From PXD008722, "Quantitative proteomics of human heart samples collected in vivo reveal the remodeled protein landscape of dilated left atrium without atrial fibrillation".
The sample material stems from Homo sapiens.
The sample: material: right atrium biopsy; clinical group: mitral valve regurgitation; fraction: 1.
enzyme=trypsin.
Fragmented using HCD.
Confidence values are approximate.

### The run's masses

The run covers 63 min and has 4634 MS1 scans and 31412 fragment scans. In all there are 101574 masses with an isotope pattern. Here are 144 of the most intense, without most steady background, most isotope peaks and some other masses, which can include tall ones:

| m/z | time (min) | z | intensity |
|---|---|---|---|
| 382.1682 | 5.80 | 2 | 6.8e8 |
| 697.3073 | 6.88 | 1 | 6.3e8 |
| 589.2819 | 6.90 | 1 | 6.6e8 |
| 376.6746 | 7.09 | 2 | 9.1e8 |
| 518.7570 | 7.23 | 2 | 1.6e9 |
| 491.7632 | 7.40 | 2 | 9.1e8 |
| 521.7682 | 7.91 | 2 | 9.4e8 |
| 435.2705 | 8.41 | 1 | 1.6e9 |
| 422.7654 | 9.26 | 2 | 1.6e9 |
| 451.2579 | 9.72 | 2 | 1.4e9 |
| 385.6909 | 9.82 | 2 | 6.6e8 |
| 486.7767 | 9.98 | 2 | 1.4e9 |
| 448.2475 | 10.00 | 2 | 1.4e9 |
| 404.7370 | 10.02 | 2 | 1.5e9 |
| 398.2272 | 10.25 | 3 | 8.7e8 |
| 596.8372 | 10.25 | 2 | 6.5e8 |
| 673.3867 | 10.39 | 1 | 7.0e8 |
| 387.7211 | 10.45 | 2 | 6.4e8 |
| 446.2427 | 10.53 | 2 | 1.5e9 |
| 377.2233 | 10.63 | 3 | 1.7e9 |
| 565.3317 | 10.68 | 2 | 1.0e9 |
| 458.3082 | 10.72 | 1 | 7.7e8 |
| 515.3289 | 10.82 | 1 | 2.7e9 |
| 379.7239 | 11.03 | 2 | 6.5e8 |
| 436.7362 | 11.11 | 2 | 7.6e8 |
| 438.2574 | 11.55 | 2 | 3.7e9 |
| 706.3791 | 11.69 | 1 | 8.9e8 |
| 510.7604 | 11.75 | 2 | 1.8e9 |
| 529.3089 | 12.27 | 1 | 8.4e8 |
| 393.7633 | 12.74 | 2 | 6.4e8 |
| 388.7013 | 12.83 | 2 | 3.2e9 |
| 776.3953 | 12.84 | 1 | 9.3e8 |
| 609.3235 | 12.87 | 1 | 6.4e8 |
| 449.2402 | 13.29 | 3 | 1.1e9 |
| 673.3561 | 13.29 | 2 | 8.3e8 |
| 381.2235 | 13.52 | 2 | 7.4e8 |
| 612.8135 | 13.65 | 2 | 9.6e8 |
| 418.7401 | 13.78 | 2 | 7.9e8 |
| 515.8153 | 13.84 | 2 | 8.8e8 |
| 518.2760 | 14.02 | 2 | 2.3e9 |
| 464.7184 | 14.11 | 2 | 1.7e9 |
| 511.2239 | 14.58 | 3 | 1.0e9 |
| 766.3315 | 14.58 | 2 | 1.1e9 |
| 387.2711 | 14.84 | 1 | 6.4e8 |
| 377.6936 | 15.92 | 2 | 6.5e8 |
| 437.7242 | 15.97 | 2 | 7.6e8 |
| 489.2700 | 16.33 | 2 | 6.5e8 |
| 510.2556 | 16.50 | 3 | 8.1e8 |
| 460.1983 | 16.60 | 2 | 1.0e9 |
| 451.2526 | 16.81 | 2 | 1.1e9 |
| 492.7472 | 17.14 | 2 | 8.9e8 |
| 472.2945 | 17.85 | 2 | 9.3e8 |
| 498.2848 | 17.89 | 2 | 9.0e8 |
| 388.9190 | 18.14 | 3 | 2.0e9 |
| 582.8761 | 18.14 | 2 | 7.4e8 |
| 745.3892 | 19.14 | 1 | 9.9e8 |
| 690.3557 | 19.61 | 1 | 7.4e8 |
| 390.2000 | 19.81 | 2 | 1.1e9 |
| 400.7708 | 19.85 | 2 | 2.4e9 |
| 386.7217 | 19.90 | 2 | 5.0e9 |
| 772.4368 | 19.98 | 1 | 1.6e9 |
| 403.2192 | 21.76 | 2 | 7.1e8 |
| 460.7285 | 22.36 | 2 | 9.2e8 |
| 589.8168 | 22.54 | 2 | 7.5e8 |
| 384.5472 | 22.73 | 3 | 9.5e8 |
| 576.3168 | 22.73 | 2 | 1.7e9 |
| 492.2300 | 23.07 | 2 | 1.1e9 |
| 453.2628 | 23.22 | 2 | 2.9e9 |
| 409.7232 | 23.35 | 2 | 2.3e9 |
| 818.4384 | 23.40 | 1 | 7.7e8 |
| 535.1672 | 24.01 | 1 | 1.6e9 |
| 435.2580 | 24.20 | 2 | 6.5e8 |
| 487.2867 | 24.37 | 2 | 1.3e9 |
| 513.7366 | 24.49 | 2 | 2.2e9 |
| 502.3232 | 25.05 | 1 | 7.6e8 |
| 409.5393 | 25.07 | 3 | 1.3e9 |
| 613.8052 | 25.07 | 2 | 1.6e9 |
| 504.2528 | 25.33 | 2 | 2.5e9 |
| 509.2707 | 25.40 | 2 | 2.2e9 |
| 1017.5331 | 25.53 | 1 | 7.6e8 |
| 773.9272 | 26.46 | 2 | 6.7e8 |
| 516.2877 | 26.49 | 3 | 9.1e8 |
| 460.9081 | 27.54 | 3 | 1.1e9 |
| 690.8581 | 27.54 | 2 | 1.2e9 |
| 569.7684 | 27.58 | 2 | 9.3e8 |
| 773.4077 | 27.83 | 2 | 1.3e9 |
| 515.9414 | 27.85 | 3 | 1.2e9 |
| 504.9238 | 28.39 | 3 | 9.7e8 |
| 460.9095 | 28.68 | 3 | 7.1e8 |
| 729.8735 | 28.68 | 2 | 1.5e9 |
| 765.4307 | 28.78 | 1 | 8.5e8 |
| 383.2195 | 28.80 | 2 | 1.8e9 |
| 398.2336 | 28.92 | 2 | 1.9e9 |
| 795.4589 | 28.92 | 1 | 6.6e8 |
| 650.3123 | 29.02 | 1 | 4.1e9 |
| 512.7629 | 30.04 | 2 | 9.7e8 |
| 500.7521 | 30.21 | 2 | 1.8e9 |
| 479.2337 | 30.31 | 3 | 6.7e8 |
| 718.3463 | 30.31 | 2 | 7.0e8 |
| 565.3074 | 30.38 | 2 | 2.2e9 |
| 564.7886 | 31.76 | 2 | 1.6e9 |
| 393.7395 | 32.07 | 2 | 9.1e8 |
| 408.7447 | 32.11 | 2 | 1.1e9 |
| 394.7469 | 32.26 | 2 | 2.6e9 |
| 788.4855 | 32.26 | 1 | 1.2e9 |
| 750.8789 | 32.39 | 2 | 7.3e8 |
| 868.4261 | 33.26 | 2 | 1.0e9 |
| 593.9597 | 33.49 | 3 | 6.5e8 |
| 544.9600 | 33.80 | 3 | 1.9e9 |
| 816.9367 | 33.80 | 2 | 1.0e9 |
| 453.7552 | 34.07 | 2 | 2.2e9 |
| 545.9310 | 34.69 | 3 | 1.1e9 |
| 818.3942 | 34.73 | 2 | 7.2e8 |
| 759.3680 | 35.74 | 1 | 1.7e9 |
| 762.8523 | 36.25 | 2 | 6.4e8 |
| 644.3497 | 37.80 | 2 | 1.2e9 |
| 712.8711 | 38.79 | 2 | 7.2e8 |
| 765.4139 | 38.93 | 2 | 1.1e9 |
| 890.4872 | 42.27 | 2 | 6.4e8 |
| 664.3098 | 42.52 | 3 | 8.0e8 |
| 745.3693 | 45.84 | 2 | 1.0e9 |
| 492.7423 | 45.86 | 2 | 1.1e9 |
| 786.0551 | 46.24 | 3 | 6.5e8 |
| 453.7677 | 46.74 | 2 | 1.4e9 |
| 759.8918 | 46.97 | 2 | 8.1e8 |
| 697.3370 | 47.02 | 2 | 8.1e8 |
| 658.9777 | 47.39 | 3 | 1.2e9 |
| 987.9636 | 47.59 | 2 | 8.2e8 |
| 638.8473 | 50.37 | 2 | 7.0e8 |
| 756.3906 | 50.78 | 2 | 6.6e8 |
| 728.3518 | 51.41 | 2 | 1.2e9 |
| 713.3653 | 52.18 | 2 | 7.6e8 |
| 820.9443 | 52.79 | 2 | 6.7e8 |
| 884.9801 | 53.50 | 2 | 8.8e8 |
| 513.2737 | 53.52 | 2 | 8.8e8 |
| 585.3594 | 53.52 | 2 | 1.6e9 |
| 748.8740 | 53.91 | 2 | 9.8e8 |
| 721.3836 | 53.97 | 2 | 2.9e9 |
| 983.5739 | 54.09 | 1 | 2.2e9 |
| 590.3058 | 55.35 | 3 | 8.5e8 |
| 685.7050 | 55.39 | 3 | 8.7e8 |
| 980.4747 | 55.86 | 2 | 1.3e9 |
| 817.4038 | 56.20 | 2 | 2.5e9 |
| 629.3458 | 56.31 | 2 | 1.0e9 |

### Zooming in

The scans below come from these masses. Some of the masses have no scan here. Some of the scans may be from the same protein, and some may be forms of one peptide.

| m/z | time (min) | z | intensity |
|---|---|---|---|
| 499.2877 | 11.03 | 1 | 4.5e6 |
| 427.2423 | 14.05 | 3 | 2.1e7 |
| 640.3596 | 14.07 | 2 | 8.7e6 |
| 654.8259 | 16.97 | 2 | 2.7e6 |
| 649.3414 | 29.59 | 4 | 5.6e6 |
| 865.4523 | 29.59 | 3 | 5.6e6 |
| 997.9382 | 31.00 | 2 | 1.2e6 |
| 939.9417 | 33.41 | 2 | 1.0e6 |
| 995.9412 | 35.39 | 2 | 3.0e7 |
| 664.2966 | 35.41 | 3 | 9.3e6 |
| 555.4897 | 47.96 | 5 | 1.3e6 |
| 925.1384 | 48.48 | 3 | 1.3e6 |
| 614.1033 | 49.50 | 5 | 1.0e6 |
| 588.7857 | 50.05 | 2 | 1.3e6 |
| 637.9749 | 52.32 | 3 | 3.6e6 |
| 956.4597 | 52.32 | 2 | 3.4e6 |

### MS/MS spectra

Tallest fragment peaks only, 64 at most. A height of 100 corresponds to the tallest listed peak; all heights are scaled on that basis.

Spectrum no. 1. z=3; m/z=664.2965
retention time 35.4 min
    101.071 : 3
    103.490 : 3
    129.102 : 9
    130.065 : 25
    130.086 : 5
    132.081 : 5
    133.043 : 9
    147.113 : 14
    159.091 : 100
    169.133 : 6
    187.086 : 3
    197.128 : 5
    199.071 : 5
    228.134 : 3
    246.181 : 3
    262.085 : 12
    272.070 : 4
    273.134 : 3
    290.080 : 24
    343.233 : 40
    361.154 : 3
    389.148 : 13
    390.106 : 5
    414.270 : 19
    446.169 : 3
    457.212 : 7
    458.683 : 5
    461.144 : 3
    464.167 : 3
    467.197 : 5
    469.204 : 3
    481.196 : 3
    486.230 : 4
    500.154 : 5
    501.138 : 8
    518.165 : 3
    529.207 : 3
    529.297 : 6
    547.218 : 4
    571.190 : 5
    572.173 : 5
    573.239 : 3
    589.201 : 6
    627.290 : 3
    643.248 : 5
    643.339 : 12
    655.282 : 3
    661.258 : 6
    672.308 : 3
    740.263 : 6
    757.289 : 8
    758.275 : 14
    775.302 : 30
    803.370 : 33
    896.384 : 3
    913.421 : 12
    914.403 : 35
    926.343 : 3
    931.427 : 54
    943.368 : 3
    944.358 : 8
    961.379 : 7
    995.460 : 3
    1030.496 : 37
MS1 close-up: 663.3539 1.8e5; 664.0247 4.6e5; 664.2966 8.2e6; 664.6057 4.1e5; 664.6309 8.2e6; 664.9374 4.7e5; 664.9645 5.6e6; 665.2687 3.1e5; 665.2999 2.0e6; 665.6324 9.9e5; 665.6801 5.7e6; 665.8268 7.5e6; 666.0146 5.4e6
Assigned peaks:
y(1) +K: 147.113
y(2) +V: 246.181
y(3) +P: 343.233
y(4) +A: 414.270
y(5) +D: 529.297
y(6) +N: 643.339
y(7) +C[+57.0215]: 803.370
y(8) +Q: 931.427
y(9) +V: 1030.496
b(2) +C[+57.0215]E: 290.080
b(3) +V: 389.148
b(4) +G: 446.169
b(5) +T: 547.218
b(6) +N: 661.258
b(7) +N: 775.302
b(8) +W: 961.379
y(1)-18: 129.102
y(1)-17: 130.086
y(8)-18: 913.421
y(8)-17: 914.403
y(8)-18(2+): 457.212
b(2)-18: 272.070
b(5)-18: 529.207
b(6)-18: 643.248
b(7)-18: 757.289
b(7)-17: 758.275
b(8)-18: 943.368
b(8)-17: 944.358
a(1): 133.043
a(2): 262.085
a(3): 361.154
internal PV-28: 169.133
internal PV: 197.128
internal VQ: 228.134
internal C[+57.0215]ND: 390.106
internal C[+57.0215]NDA: 461.144
internal QC[+57.0215]ND: 518.165
imm Q: 101.071
imm W: 159.091
Sequences that fit:
1. C[+57.0215]EVGTNNWVQC[+57.0215]NDAPVK - near certain, 99%
Protein: Myomesin-2 (MYOM2, P54296)

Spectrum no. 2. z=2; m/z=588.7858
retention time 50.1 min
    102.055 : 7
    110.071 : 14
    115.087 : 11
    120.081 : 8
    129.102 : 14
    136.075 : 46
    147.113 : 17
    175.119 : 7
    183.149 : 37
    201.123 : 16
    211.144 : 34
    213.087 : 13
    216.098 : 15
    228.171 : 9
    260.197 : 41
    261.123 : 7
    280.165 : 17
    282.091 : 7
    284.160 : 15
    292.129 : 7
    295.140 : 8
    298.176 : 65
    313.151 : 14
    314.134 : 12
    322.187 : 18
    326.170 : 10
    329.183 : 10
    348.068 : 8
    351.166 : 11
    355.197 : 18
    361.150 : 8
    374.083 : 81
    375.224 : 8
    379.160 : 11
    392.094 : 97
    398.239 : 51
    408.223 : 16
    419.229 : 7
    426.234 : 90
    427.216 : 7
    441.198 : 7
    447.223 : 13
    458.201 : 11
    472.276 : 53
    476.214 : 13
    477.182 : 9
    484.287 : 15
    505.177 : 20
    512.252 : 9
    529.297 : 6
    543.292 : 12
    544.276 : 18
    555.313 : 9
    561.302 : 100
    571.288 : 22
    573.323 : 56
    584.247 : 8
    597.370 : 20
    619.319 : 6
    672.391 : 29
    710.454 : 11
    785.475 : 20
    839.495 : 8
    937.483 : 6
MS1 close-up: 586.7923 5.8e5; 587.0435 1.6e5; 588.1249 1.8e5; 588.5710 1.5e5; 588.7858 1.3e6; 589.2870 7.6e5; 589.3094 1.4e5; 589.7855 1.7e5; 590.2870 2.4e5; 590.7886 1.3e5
Assigned peaks:
y(1) +K: 147.113
y(2) +L: 260.197
y(3) +D: 375.224
y(4) +P: 472.276
y(5) +T: 573.323
y(6) +V: 672.391
y(7) +L: 785.475
b(3) +C[+39.9949]TM[+15.9949]: 392.094
b(4) +L: 505.177
y(1)-18: 129.102
y(5)-18: 555.313
b(3)-18: 374.083
a(4): 477.182
internal VTP-18: 280.165
internal VTP: 298.176
internal TPD: 314.134
internal PDL: 326.170
internal TPDL: 427.216
Sequences that fit:
1. C[+39.9949]TM[+15.9949]LVTPDLK - likely, 75%
Protein: Myomesin-2 (MYOM2, P54296), if the peptide is right

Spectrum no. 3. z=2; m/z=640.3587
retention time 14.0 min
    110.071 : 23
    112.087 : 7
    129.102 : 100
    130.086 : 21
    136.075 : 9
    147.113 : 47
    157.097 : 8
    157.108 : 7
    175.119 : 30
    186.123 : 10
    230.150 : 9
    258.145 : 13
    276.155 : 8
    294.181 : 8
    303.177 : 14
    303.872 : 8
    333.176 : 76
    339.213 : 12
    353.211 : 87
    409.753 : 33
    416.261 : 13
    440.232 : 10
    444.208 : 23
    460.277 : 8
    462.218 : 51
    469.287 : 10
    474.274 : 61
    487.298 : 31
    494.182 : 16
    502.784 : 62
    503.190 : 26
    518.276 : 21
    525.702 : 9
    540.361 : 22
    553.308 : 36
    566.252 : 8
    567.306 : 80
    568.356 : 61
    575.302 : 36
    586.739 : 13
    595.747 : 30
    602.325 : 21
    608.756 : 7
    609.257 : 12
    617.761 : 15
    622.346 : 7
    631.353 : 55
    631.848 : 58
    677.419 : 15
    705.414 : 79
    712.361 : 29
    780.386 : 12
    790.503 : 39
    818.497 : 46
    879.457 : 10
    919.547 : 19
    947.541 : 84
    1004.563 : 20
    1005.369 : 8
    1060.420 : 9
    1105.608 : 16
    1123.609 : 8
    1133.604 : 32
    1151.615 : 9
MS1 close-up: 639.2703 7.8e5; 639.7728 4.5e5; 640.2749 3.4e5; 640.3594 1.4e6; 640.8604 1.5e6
Assigned peaks:
y(1) +K: 147.113
y(2) +E: 276.155
y(3) +G: 333.176
y(4) +E: 462.218
y(5) +L: 575.302
y(6) +H: 712.361
y(10): 1123.609
b(4): 469.287
b(5) +V: 568.356
b(6) +H: 705.414
b(6)(2+): 353.211
b(7) +L: 818.497
b(7)(2+): 409.753
b(8) +E: 947.541
b(8)(2+): 474.274
b(9) +G: 1004.563
b(9)(2+): 502.784
b(10) +E: 1133.604
b(10)(2+): 567.306
y(1)-18: 129.102
y(1)-17: 130.086
y(2)-18: 258.145
y(4)-18: 444.208
y(10)-18: 1105.608
y(10)-18(2+): 553.308
a(5): 540.361
a(6): 677.419
a(7): 790.503
a(8): 919.547
prec-18(2+): 631.353
prec-17(2+): 631.848
imm H: 110.071
imm R-17: 112.087
Sequences that fit:
1. RLQAVHLEGEK - near certain, 99%
Protein: Myomesin-2 (MYOM2, P54296)

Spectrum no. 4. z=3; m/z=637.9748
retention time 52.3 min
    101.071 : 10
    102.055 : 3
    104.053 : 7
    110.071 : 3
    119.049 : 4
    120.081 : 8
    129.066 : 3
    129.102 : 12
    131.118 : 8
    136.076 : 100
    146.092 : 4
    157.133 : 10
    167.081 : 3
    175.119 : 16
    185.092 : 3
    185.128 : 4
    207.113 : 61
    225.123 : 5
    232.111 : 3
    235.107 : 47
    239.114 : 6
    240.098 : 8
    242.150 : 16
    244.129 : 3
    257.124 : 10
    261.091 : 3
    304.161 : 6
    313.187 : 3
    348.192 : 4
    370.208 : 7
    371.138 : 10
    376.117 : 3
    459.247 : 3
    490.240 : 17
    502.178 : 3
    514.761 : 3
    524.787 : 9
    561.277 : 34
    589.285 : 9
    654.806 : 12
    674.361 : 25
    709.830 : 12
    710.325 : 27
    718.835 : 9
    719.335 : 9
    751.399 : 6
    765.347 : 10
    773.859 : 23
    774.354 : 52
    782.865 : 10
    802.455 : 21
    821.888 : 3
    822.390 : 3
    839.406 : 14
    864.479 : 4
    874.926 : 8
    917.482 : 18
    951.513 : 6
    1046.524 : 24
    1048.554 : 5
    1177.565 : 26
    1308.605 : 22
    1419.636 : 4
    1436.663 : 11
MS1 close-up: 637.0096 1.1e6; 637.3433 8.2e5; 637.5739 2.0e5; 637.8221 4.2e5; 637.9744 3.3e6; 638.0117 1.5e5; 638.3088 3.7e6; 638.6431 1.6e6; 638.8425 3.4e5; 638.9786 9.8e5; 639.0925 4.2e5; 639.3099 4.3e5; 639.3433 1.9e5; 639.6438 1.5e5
Assigned peaks:
y(1) +R: 175.119
y(2) +E: 304.161
y(3) +W: 490.240
y(4) +A: 561.277
y(5) +L: 674.361
y(6) +K: 802.455
y(7) +D: 917.482
y(7)(2+): 459.247
y(8) +E: 1046.524
y(9) +M: 1177.565
y(9)(2+): 589.285
y(10) +M: 1308.605
y(10)(2+): 654.806
y(11) +Q: 1436.663
y(11)(2+): 718.835
y(12)(2+) +Q: 782.865
y(13)(2+) +I: 839.406
y(14)(2+) +A: 874.926
b(2) +YA: 235.107
b(3) +I: 348.192
y(8)-18(2+): 514.761
y(11)-17: 1419.636
y(11)-18(2+): 709.830
y(11)-17(2+): 710.325
y(12)-18(2+): 773.859
y(12)-17(2+): 774.354
a(2): 207.113
internal AI-28: 157.133
internal AI: 185.128
internal IQ: 242.150
internal DK: 244.129
internal QQ: 257.124
internal ME: 261.091
internal AIQ: 313.187
internal IQQ: 370.208
internal MED: 376.117
imm Q: 101.071
imm E: 102.055
imm M: 104.053
imm Y: 136.076
y(11)(2+) 13C: 719.335
Sequences that fit:
1. YAIQQMMEDKLAWER - near certain, 99%
Protein: Myomesin-2 (MYOM2, P54296)

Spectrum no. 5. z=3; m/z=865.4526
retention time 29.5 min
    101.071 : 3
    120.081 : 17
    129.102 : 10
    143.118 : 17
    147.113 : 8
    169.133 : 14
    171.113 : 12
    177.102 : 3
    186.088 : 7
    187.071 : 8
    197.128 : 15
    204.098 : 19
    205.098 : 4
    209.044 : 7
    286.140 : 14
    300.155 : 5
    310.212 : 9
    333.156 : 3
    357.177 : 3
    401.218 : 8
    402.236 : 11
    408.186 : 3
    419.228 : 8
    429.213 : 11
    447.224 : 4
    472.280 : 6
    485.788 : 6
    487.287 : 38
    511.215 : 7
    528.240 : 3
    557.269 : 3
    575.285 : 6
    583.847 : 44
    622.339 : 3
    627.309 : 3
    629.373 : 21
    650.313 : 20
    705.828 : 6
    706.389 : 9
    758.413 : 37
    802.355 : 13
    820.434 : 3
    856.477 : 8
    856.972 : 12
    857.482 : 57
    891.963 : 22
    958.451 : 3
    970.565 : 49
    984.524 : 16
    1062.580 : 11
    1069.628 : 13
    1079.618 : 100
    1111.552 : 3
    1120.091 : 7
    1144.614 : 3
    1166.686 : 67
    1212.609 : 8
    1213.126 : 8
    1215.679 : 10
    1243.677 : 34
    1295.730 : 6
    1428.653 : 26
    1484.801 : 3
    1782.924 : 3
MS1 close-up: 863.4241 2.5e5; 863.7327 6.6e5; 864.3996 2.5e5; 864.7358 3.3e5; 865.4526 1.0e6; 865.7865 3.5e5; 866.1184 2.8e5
Assigned peaks:
y(1) +K: 147.113
y(4) +PGT: 402.236
y(6) +AR: 629.373
y(7) +E: 758.413
y(8) +V: 857.482
y(9) +L: 970.565
y(9)(2+): 485.788
y(10) +V: 1069.628
y(11) +P: 1166.686
y(11)(2+): 583.847
y(12) +E: 1295.730
y(17): 1782.924
y(17)(2+): 891.963
y(19)(2+) +GK: 984.524
b(2) +AV: 171.113
b(3) +N[+0.9840]: 286.140
b(4) +A: 357.177
b(6) +NG: 528.240
b(7) +V: 627.309
b(14)(2+): 650.313
b(15) +E: 1428.653
y(1)-18: 129.102
b(6)-17: 511.215
b(15)-18(2+): 705.828
a(2): 143.118
internal PV-28: 169.133
internal AN: 186.088
internal N[+0.9840]A: 187.071
internal PV: 197.128
internal VEA: 300.155
internal PVL: 310.212
Sequences that fit:
1. AVN[+0.9840]ANGVGKPSDTSEPVLVEARPGTK - near certain, 98%
Protein: Myomesin-2 (MYOM2, P54296)

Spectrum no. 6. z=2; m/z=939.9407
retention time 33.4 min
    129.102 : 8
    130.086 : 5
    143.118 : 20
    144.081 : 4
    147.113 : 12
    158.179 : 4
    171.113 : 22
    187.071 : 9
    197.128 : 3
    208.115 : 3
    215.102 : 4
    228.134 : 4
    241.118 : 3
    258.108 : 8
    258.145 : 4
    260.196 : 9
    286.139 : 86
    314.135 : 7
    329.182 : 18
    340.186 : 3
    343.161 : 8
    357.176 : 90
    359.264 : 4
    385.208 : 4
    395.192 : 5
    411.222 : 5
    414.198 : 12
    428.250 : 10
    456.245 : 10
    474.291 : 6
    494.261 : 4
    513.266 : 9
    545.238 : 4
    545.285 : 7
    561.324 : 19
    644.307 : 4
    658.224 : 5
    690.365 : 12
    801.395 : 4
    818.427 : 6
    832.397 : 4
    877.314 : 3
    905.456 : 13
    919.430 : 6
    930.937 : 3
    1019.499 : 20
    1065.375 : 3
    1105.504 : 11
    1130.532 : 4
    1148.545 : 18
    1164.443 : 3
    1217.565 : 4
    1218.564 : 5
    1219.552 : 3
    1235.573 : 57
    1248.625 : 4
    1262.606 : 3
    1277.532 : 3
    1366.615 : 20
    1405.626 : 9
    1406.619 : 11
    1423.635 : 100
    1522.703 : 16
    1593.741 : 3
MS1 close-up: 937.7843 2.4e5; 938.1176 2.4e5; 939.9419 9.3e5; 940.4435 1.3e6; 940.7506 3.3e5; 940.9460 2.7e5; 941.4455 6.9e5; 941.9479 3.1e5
Assigned peaks:
y(1) +K: 147.113
y(2) +I: 260.196
y(3) +V: 359.264
y(4) +D: 474.291
y(5) +S: 561.324
y(6) +E: 690.365
y(7) +Q: 818.427
y(8) +S: 905.456
y(9) +N: 1019.499
y(10) +E: 1148.545
y(11) +S: 1235.573
y(12) +M: 1366.615
y(13) +G: 1423.635
y(14) +V: 1522.703
y(15) +A: 1593.741
b(2) +AV: 171.113
b(3) +N[+0.9840]: 286.139
b(4) +A: 357.176
b(5) +V: 456.245
b(6) +G: 513.266
b(7) +M: 644.307
y(1)-18: 129.102
y(1)-17: 130.086
y(7)-17: 801.395
y(10)-18: 1130.532
y(11)-18: 1217.565
y(13)-18: 1405.626
y(13)-17: 1406.619
a(2): 143.118
a(3): 258.145
a(4): 329.182
a(5): 428.250
prec-18(2+): 930.937
internal N[+0.9840]A: 187.071
internal VN[+0.9840]: 215.102
internal AVG: 228.134
internal QE: 258.108
internal N[+0.9840]AVG: 343.161
internal VN[+0.9840]AV: 385.208
y(11)-18 13C: 1218.564
Sequences that fit:
1. AVN[+0.9840]AVGMSENSQESDVIK - near certain, 99%
Protein: Myomesin-2 (MYOM2, P54296)

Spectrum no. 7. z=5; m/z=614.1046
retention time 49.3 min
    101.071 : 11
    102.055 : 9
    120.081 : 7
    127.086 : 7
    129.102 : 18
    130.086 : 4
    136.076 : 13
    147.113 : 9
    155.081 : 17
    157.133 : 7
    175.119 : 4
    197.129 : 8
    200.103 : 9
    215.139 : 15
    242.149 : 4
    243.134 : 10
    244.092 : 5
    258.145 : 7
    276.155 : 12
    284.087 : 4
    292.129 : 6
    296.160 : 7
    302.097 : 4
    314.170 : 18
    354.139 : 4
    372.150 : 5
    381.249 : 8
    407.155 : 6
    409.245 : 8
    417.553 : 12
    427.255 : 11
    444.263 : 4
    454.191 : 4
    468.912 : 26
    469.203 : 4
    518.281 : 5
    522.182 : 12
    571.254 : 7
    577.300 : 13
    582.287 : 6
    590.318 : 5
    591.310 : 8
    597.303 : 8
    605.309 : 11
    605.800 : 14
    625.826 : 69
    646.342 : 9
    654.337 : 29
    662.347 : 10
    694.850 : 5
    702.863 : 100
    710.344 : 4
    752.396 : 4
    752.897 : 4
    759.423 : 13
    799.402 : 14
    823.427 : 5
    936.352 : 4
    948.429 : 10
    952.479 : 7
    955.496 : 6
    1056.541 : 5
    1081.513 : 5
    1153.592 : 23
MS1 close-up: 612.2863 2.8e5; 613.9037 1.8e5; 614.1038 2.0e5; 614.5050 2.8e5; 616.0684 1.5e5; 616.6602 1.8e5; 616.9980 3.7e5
Assigned peaks:
y(1) +R: 175.119
y(5): 591.310
y(5)(2+): 296.160
y(6) +A: 662.347
y(7) +H: 799.402
y(9) +GV: 955.496
y(10) +T: 1056.541
y(11) +P: 1153.592
y(11)(2+): 577.300
y(12)(2+) +P: 625.826
y(12)(3+): 417.553
y(13)(2+) +G: 654.337
y(14)(2+) +P: 702.863
y(14)(3+): 468.912
y(15)(2+) +V: 752.396
b(2) +EI: 243.134
b(3) +A: 314.170
b(4) +I: 427.255
b(5) +Y: 590.318
b(8) +QDD: 948.429
b(4)-18: 409.245
a(1): 102.055
a(2): 215.139
internal PG-28: 127.086
internal PG: 155.081
internal VP: 197.129
internal AQ: 200.103
internal QD: 244.092
internal TGV: 258.145
internal EGD-18: 284.087
internal YQ: 292.129
internal EGD: 302.097
internal GDAQ: 372.150
internal YQD: 407.155
internal YQDD: 522.182
imm Q: 101.071
imm Y: 136.076
y(15)(2+) 13C: 752.897
Sequences that fit:
1. EIAIYQDDLEGDAQVPGPPTGVHASEISR picked at isotope +2 - near certain, 99%
Protein: Myomesin-2 (MYOM2, P54296)

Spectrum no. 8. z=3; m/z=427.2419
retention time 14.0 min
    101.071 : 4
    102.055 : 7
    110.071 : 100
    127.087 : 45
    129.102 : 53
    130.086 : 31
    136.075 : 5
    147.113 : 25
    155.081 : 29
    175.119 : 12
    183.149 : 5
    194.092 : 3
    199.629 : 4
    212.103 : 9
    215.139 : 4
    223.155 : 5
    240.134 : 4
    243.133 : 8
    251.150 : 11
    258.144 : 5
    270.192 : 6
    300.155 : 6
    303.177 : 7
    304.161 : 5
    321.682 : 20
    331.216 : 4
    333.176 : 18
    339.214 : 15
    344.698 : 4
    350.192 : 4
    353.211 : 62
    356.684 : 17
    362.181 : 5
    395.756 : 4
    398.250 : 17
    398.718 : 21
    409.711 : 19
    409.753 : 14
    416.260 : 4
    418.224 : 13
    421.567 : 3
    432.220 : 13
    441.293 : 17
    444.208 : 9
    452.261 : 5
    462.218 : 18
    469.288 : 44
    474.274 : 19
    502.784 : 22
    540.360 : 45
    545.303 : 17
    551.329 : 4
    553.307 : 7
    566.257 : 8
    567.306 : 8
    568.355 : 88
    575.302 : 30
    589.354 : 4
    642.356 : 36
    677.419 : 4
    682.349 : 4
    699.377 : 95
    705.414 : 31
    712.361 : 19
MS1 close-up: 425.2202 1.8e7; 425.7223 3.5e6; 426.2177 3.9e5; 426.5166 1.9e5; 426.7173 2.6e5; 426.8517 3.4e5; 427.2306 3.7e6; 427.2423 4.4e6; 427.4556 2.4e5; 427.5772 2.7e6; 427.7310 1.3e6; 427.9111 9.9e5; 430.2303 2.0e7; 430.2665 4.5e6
Same neutral mass as scan 3, in a different charge state and at about the same time. Recurring here: scan 3's b(8)(2+), b(9)(2+), b(10)(2+), y(1), y(3), y(4), y(5) and y(6).
Assigned peaks:
y(1) +K: 147.113
y(3) +GE: 333.176
y(4) +E: 462.218
y(5) +L: 575.302
y(6) +H: 712.361
y(6)(2+): 356.684
b(2) +RL: 270.192
b(3) +Q: 398.250
b(3)(2+): 199.629
b(4) +A: 469.288
b(5) +V: 568.355
b(6) +H: 705.414
b(6)(2+): 353.211
b(7)(2+) +L: 409.753
b(8)(2+) +E: 474.274
b(9)(2+) +G: 502.784
b(10)(2+) +E: 567.306
y(1)-18: 129.102
y(1)-17: 130.086
y(2)-18: 258.144
y(4)-18: 444.208
y(10)-18(2+): 553.307
b(2)-17(2+): 127.087
b(4)-17: 452.261
b(5)-17: 551.329
b(6)-17(2+): 344.698
a(4): 441.293
a(5): 540.360
a(6): 677.419
prec-17(3+): 421.567
internal LE-28: 215.139
internal HL-28: 223.155
internal LE: 243.133
internal HL: 251.150
internal LEG: 300.155
imm Q: 101.071
imm E: 102.055
imm H: 110.071
Sequences that fit:
1. RLQAVHLEGEK - near certain, 99%
Protein: Myomesin-2 (MYOM2, P54296)

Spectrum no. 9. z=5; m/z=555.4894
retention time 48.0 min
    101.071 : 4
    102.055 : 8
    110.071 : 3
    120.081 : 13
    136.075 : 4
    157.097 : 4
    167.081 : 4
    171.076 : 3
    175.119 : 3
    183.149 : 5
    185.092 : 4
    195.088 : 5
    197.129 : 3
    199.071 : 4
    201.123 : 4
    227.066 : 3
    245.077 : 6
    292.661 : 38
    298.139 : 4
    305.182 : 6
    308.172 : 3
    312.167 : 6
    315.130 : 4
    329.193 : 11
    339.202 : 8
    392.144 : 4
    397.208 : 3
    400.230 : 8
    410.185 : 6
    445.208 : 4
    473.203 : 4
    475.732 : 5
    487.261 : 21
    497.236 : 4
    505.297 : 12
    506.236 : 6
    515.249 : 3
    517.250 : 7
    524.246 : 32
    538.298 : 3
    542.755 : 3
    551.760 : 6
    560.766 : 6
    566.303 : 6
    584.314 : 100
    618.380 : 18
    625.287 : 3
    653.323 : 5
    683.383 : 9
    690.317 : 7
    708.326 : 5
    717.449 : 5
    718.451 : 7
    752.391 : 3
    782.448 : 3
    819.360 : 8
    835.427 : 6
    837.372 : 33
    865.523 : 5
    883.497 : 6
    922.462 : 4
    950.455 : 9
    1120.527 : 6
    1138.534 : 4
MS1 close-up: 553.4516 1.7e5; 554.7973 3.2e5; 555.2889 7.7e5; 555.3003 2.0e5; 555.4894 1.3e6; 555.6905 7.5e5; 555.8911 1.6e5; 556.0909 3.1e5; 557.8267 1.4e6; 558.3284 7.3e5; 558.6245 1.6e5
Assigned peaks:
y(1) +R: 175.119
y(3) +PG: 329.193
y(4) +A: 400.230
y(5) +S: 487.261
y(6) +P: 584.314
y(6)(2+): 292.661
y(7) +V: 683.383
y(8) +V: 782.448
y(9) +T: 883.497
b(2) +HG: 195.088
b(3) +L: 308.172
b(5) +SE: 524.246
b(7) +PS: 708.326
b(8) +E: 837.372
b(9) +I: 950.455
b(9)(2+): 475.732
b(11) +TS: 1138.534
y(3)-17: 312.167
y(6)-18: 566.303
b(5)-18: 506.236
b(7)-18: 690.317
b(8)-18: 819.360
b(8)-18(2+): 410.185
b(10)-18(2+): 517.250
b(11)-18: 1120.527
b(11)-18(2+): 560.766
a(9): 922.462
internal PS-28: 157.097
internal PS-18: 167.081
internal PS: 185.092
internal VP: 197.129
internal LS: 201.123
internal AQD: 315.130
internal PIQ: 339.202
internal PIQAQ: 538.298
internal PIQAQD: 653.323
imm Q: 101.071
imm E: 102.055
imm H: 110.071
Sequences that fit:
1. HGLSEPSEITSPIQAQDVTVVPSAPGR picked at isotope +1 - near certain, 99%
Protein: Myomesin-2 (MYOM2, P54296)

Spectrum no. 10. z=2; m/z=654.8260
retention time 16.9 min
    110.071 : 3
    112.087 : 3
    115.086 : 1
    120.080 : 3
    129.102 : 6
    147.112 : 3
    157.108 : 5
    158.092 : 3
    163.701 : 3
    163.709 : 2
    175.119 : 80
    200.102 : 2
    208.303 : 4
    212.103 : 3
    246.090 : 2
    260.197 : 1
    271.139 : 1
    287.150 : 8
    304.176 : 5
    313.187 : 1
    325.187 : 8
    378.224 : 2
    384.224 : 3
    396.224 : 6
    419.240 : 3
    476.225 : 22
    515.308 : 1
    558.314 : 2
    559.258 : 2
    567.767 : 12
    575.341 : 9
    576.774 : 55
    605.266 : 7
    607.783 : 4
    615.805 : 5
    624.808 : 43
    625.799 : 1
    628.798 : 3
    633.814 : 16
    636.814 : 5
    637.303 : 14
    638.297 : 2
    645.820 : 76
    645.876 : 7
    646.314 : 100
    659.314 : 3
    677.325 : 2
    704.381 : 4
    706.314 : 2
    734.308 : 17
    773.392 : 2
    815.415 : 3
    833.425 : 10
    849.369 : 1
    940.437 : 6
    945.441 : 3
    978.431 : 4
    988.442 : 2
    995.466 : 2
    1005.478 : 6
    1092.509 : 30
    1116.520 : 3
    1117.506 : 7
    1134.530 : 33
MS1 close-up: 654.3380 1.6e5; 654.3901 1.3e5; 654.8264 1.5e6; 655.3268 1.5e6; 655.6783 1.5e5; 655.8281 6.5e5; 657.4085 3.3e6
Assigned peaks:
y(1) +R: 175.119
y(3) +PF: 419.240
y(5) +EE: 677.325
y(7) +GD: 849.369
y(8) +R: 1005.478
y(9)(2+) +F: 576.774
b(2) +RF: 304.176
b(9): 1134.530
b(9)(2+): 567.767
y(1)-18: 157.108
y(1)-17: 158.092
y(5)-18: 659.314
y(8)-17: 988.442
b(2)-17: 287.150
b(9)-18: 1116.520
b(9)-17: 1117.506
b(9)-17(2+): 559.258
prec-18(2+): 645.820
prec-17(2+): 646.314
internal FRGD: 476.225
imm R-17: 112.087
imm F: 120.080
Sequences that fit:
1. RFRGDEEPFR - near certain, 99%
Protein: Myomesin-2 (MYOM2, P54296)

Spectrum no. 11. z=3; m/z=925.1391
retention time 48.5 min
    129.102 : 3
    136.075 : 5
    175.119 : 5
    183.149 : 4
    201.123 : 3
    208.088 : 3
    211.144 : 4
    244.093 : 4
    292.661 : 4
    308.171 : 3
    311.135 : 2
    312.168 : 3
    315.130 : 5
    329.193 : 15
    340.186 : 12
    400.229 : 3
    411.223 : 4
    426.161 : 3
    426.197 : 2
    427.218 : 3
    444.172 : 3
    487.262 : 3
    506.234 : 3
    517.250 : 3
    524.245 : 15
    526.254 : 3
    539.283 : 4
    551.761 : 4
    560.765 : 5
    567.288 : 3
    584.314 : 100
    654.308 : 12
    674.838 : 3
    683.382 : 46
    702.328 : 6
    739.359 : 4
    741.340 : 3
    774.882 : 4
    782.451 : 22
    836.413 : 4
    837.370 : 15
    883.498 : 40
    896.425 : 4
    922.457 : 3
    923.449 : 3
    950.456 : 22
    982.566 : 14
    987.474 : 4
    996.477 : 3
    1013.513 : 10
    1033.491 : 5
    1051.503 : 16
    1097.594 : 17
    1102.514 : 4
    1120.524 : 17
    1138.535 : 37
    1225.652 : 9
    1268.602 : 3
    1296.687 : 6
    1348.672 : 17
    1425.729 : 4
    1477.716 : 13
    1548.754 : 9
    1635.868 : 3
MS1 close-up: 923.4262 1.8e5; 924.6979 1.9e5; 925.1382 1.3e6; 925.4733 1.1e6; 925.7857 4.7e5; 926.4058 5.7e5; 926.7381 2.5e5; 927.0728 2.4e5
Assigned peaks:
y(1) +R: 175.119
y(3) +PG: 329.193
y(4) +A: 400.229
y(5) +S: 487.262
y(6) +P: 584.314
y(6)(2+): 292.661
y(7) +V: 683.382
y(8) +V: 782.451
y(9) +T: 883.498
y(10) +V: 982.566
y(11) +D: 1097.594
y(12) +Q: 1225.652
y(13) +A: 1296.687
y(14) +Q[+0.9840]: 1425.729
y(16) +PI: 1635.868
b(3) +HGL: 308.171
b(5) +SE: 524.245
b(8) +PSE: 837.370
b(9) +I: 950.456
b(10) +T: 1051.503
b(10)(2+): 526.254
b(11) +S: 1138.535
b(13) +PI: 1348.672
b(13)(2+): 674.838
b(14) +Q[+0.9840]: 1477.716
b(14)(2+): 739.359
b(15) +A: 1548.754
b(15)(2+): 774.882
b(17)(2+) +QD: 896.425
b(19)(2+) +VT: 996.477
y(3)-17: 312.168
y(6)-17: 567.288
b(5)-18: 506.234
b(10)-18: 1033.491
b(10)-18(2+): 517.250
b(11)-18: 1120.524
b(11)-18(2+): 560.765
b(19)-18(2+): 987.474
a(9): 922.457
internal PI-28: 183.149
internal LS: 201.123
internal PI: 211.144
internal QD: 244.093
internal AQD: 315.130
internal PIQ[+0.9840]: 340.186
internal PIQ[+0.9840]A: 411.223
internal LSEP: 427.218
internal Q[+0.9840]AQD: 444.172
internal PIQ[+0.9840]AQ: 539.283
internal PIQ[+0.9840]AQD: 654.308
Sequences that fit:
1. HGLSEPSEITSPIQ[+0.9840]AQDVTVVPSAPGR - near certain, 99%
Protein: Myomesin-2 (MYOM2, P54296)

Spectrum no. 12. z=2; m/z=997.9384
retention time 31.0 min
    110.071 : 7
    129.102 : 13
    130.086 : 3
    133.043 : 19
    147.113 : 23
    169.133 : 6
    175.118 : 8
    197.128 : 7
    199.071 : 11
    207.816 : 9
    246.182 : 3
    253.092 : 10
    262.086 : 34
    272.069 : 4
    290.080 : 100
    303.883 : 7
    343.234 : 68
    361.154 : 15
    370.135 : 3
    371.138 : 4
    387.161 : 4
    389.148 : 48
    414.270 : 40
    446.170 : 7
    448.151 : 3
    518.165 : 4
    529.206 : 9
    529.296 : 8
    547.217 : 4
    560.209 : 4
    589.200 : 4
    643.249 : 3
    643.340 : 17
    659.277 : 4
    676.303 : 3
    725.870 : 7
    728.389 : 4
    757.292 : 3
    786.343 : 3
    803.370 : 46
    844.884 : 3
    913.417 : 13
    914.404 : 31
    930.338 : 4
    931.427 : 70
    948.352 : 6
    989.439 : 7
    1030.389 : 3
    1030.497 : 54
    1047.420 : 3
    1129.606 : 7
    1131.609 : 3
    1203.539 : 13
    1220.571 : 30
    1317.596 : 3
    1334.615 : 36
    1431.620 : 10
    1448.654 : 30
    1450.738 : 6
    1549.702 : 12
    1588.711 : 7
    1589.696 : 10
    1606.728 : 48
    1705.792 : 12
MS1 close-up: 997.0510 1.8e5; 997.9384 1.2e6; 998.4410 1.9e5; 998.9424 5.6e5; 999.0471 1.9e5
Compared with scan 1, the neutral mass is about 3.99 Da heavier. The peaks in common include that scan's y(2), y(3), y(4), y(5), y(6), y(7), y(8) and y(9).
Assigned peaks:
y(1) +K: 147.113
y(2) +V: 246.182
y(3) +P: 343.234
y(4) +A: 414.270
y(5) +D: 529.296
y(6) +N: 643.340
y(7) +C[+57.0215]: 803.370
y(8) +Q: 931.427
y(9) +V: 1030.497
y(10) +W[+3.9949]: 1220.571
y(11) +N: 1334.615
y(12) +N: 1448.654
y(13) +T: 1549.702
y(14) +G: 1606.728
y(15) +V: 1705.792
b(2) +C[+57.0215]E: 290.080
b(3) +V: 389.148
b(4) +G: 446.170
b(5) +T: 547.217
y(1)-18: 129.102
y(1)-17: 130.086
y(7)-17: 786.343
y(8)-18: 913.417
y(8)-17: 914.404
y(10)-17: 1203.539
y(11)-17: 1317.596
y(12)-17: 1431.620
y(14)-18: 1588.711
y(14)-17: 1589.696
y(15)-17(2+): 844.884
b(2)-18: 272.069
b(3)-18: 371.138
b(5)-18: 529.206
b(6)-18: 643.249
b(7)-18: 757.292
b(8)-17: 948.352
b(9)-17: 1047.420
a(1): 133.043
a(2): 262.086
a(3): 361.154
internal PV-28: 169.133
internal PV: 197.128
internal GTNN: 387.161
internal QC[+57.0215]ND: 518.165
Sequences that fit:
1. C[+57.0215]EVGTNNW[+3.9949]VQC[+57.0215]NDAPVK - very likely, 90%
Protein: Myomesin-2 (MYOM2, P54296)

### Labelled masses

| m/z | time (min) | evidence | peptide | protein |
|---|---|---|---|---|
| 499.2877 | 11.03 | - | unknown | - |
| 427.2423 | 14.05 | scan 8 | RLQAVHLEGEK | MYOM2 |
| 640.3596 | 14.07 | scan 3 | RLQAVHLEGEK | MYOM2 |
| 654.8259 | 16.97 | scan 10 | RFRGDEEPFR | MYOM2 |
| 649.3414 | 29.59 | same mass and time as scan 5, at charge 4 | AVN[+0.9840]ANGVGKPSDTSEPVLVEARPGTK | MYOM2 |
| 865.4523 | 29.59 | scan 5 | AVN[+0.9840]ANGVGKPSDTSEPVLVEARPGTK | MYOM2 |
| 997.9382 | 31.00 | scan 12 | C[+57.0215]EVGTNNW[+3.9949]VQC[+57.0215]NDAPVK | MYOM2 |
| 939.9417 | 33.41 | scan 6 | AVN[+0.9840]AVGMSENSQESDVIK | MYOM2 |
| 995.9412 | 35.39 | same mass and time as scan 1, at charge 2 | C[+57.0215]EVGTNNWVQC[+57.0215]NDAPVK | MYOM2 |
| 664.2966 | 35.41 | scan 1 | C[+57.0215]EVGTNNWVQC[+57.0215]NDAPVK | MYOM2 |
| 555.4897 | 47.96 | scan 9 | HGLSEPSEITSPIQAQDVTVVPSAPGR picked at isotope +1 | MYOM2 |
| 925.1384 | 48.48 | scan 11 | HGLSEPSEITSPIQ[+0.9840]AQDVTVVPSAPGR | MYOM2 |
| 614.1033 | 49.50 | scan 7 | EIAIYQDDLEGDAQVPGPPTGVHASEISR picked at isotope +2 | MYOM2 |
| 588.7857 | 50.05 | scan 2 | C[+39.9949]TM[+15.9949]LVTPDLK (uncertain) | MYOM2, if the peptide is right |
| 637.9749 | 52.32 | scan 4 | YAIQQMMEDKLAWER | MYOM2 |
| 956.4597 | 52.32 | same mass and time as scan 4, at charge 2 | YAIQQMMEDKLAWER | MYOM2 |

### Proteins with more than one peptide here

- Scans 1, 3, 4, 5, 6, 7, 8, 9, 10, 11 and 12: 8 peptides of Myomesin-2 (MYOM2, P54296). These scans cover residues 129-143, 248-257, 422-438, 485-524, 591-617, 686-703 and 889-914 of its 1465 residues. Scan 2 may belong here too.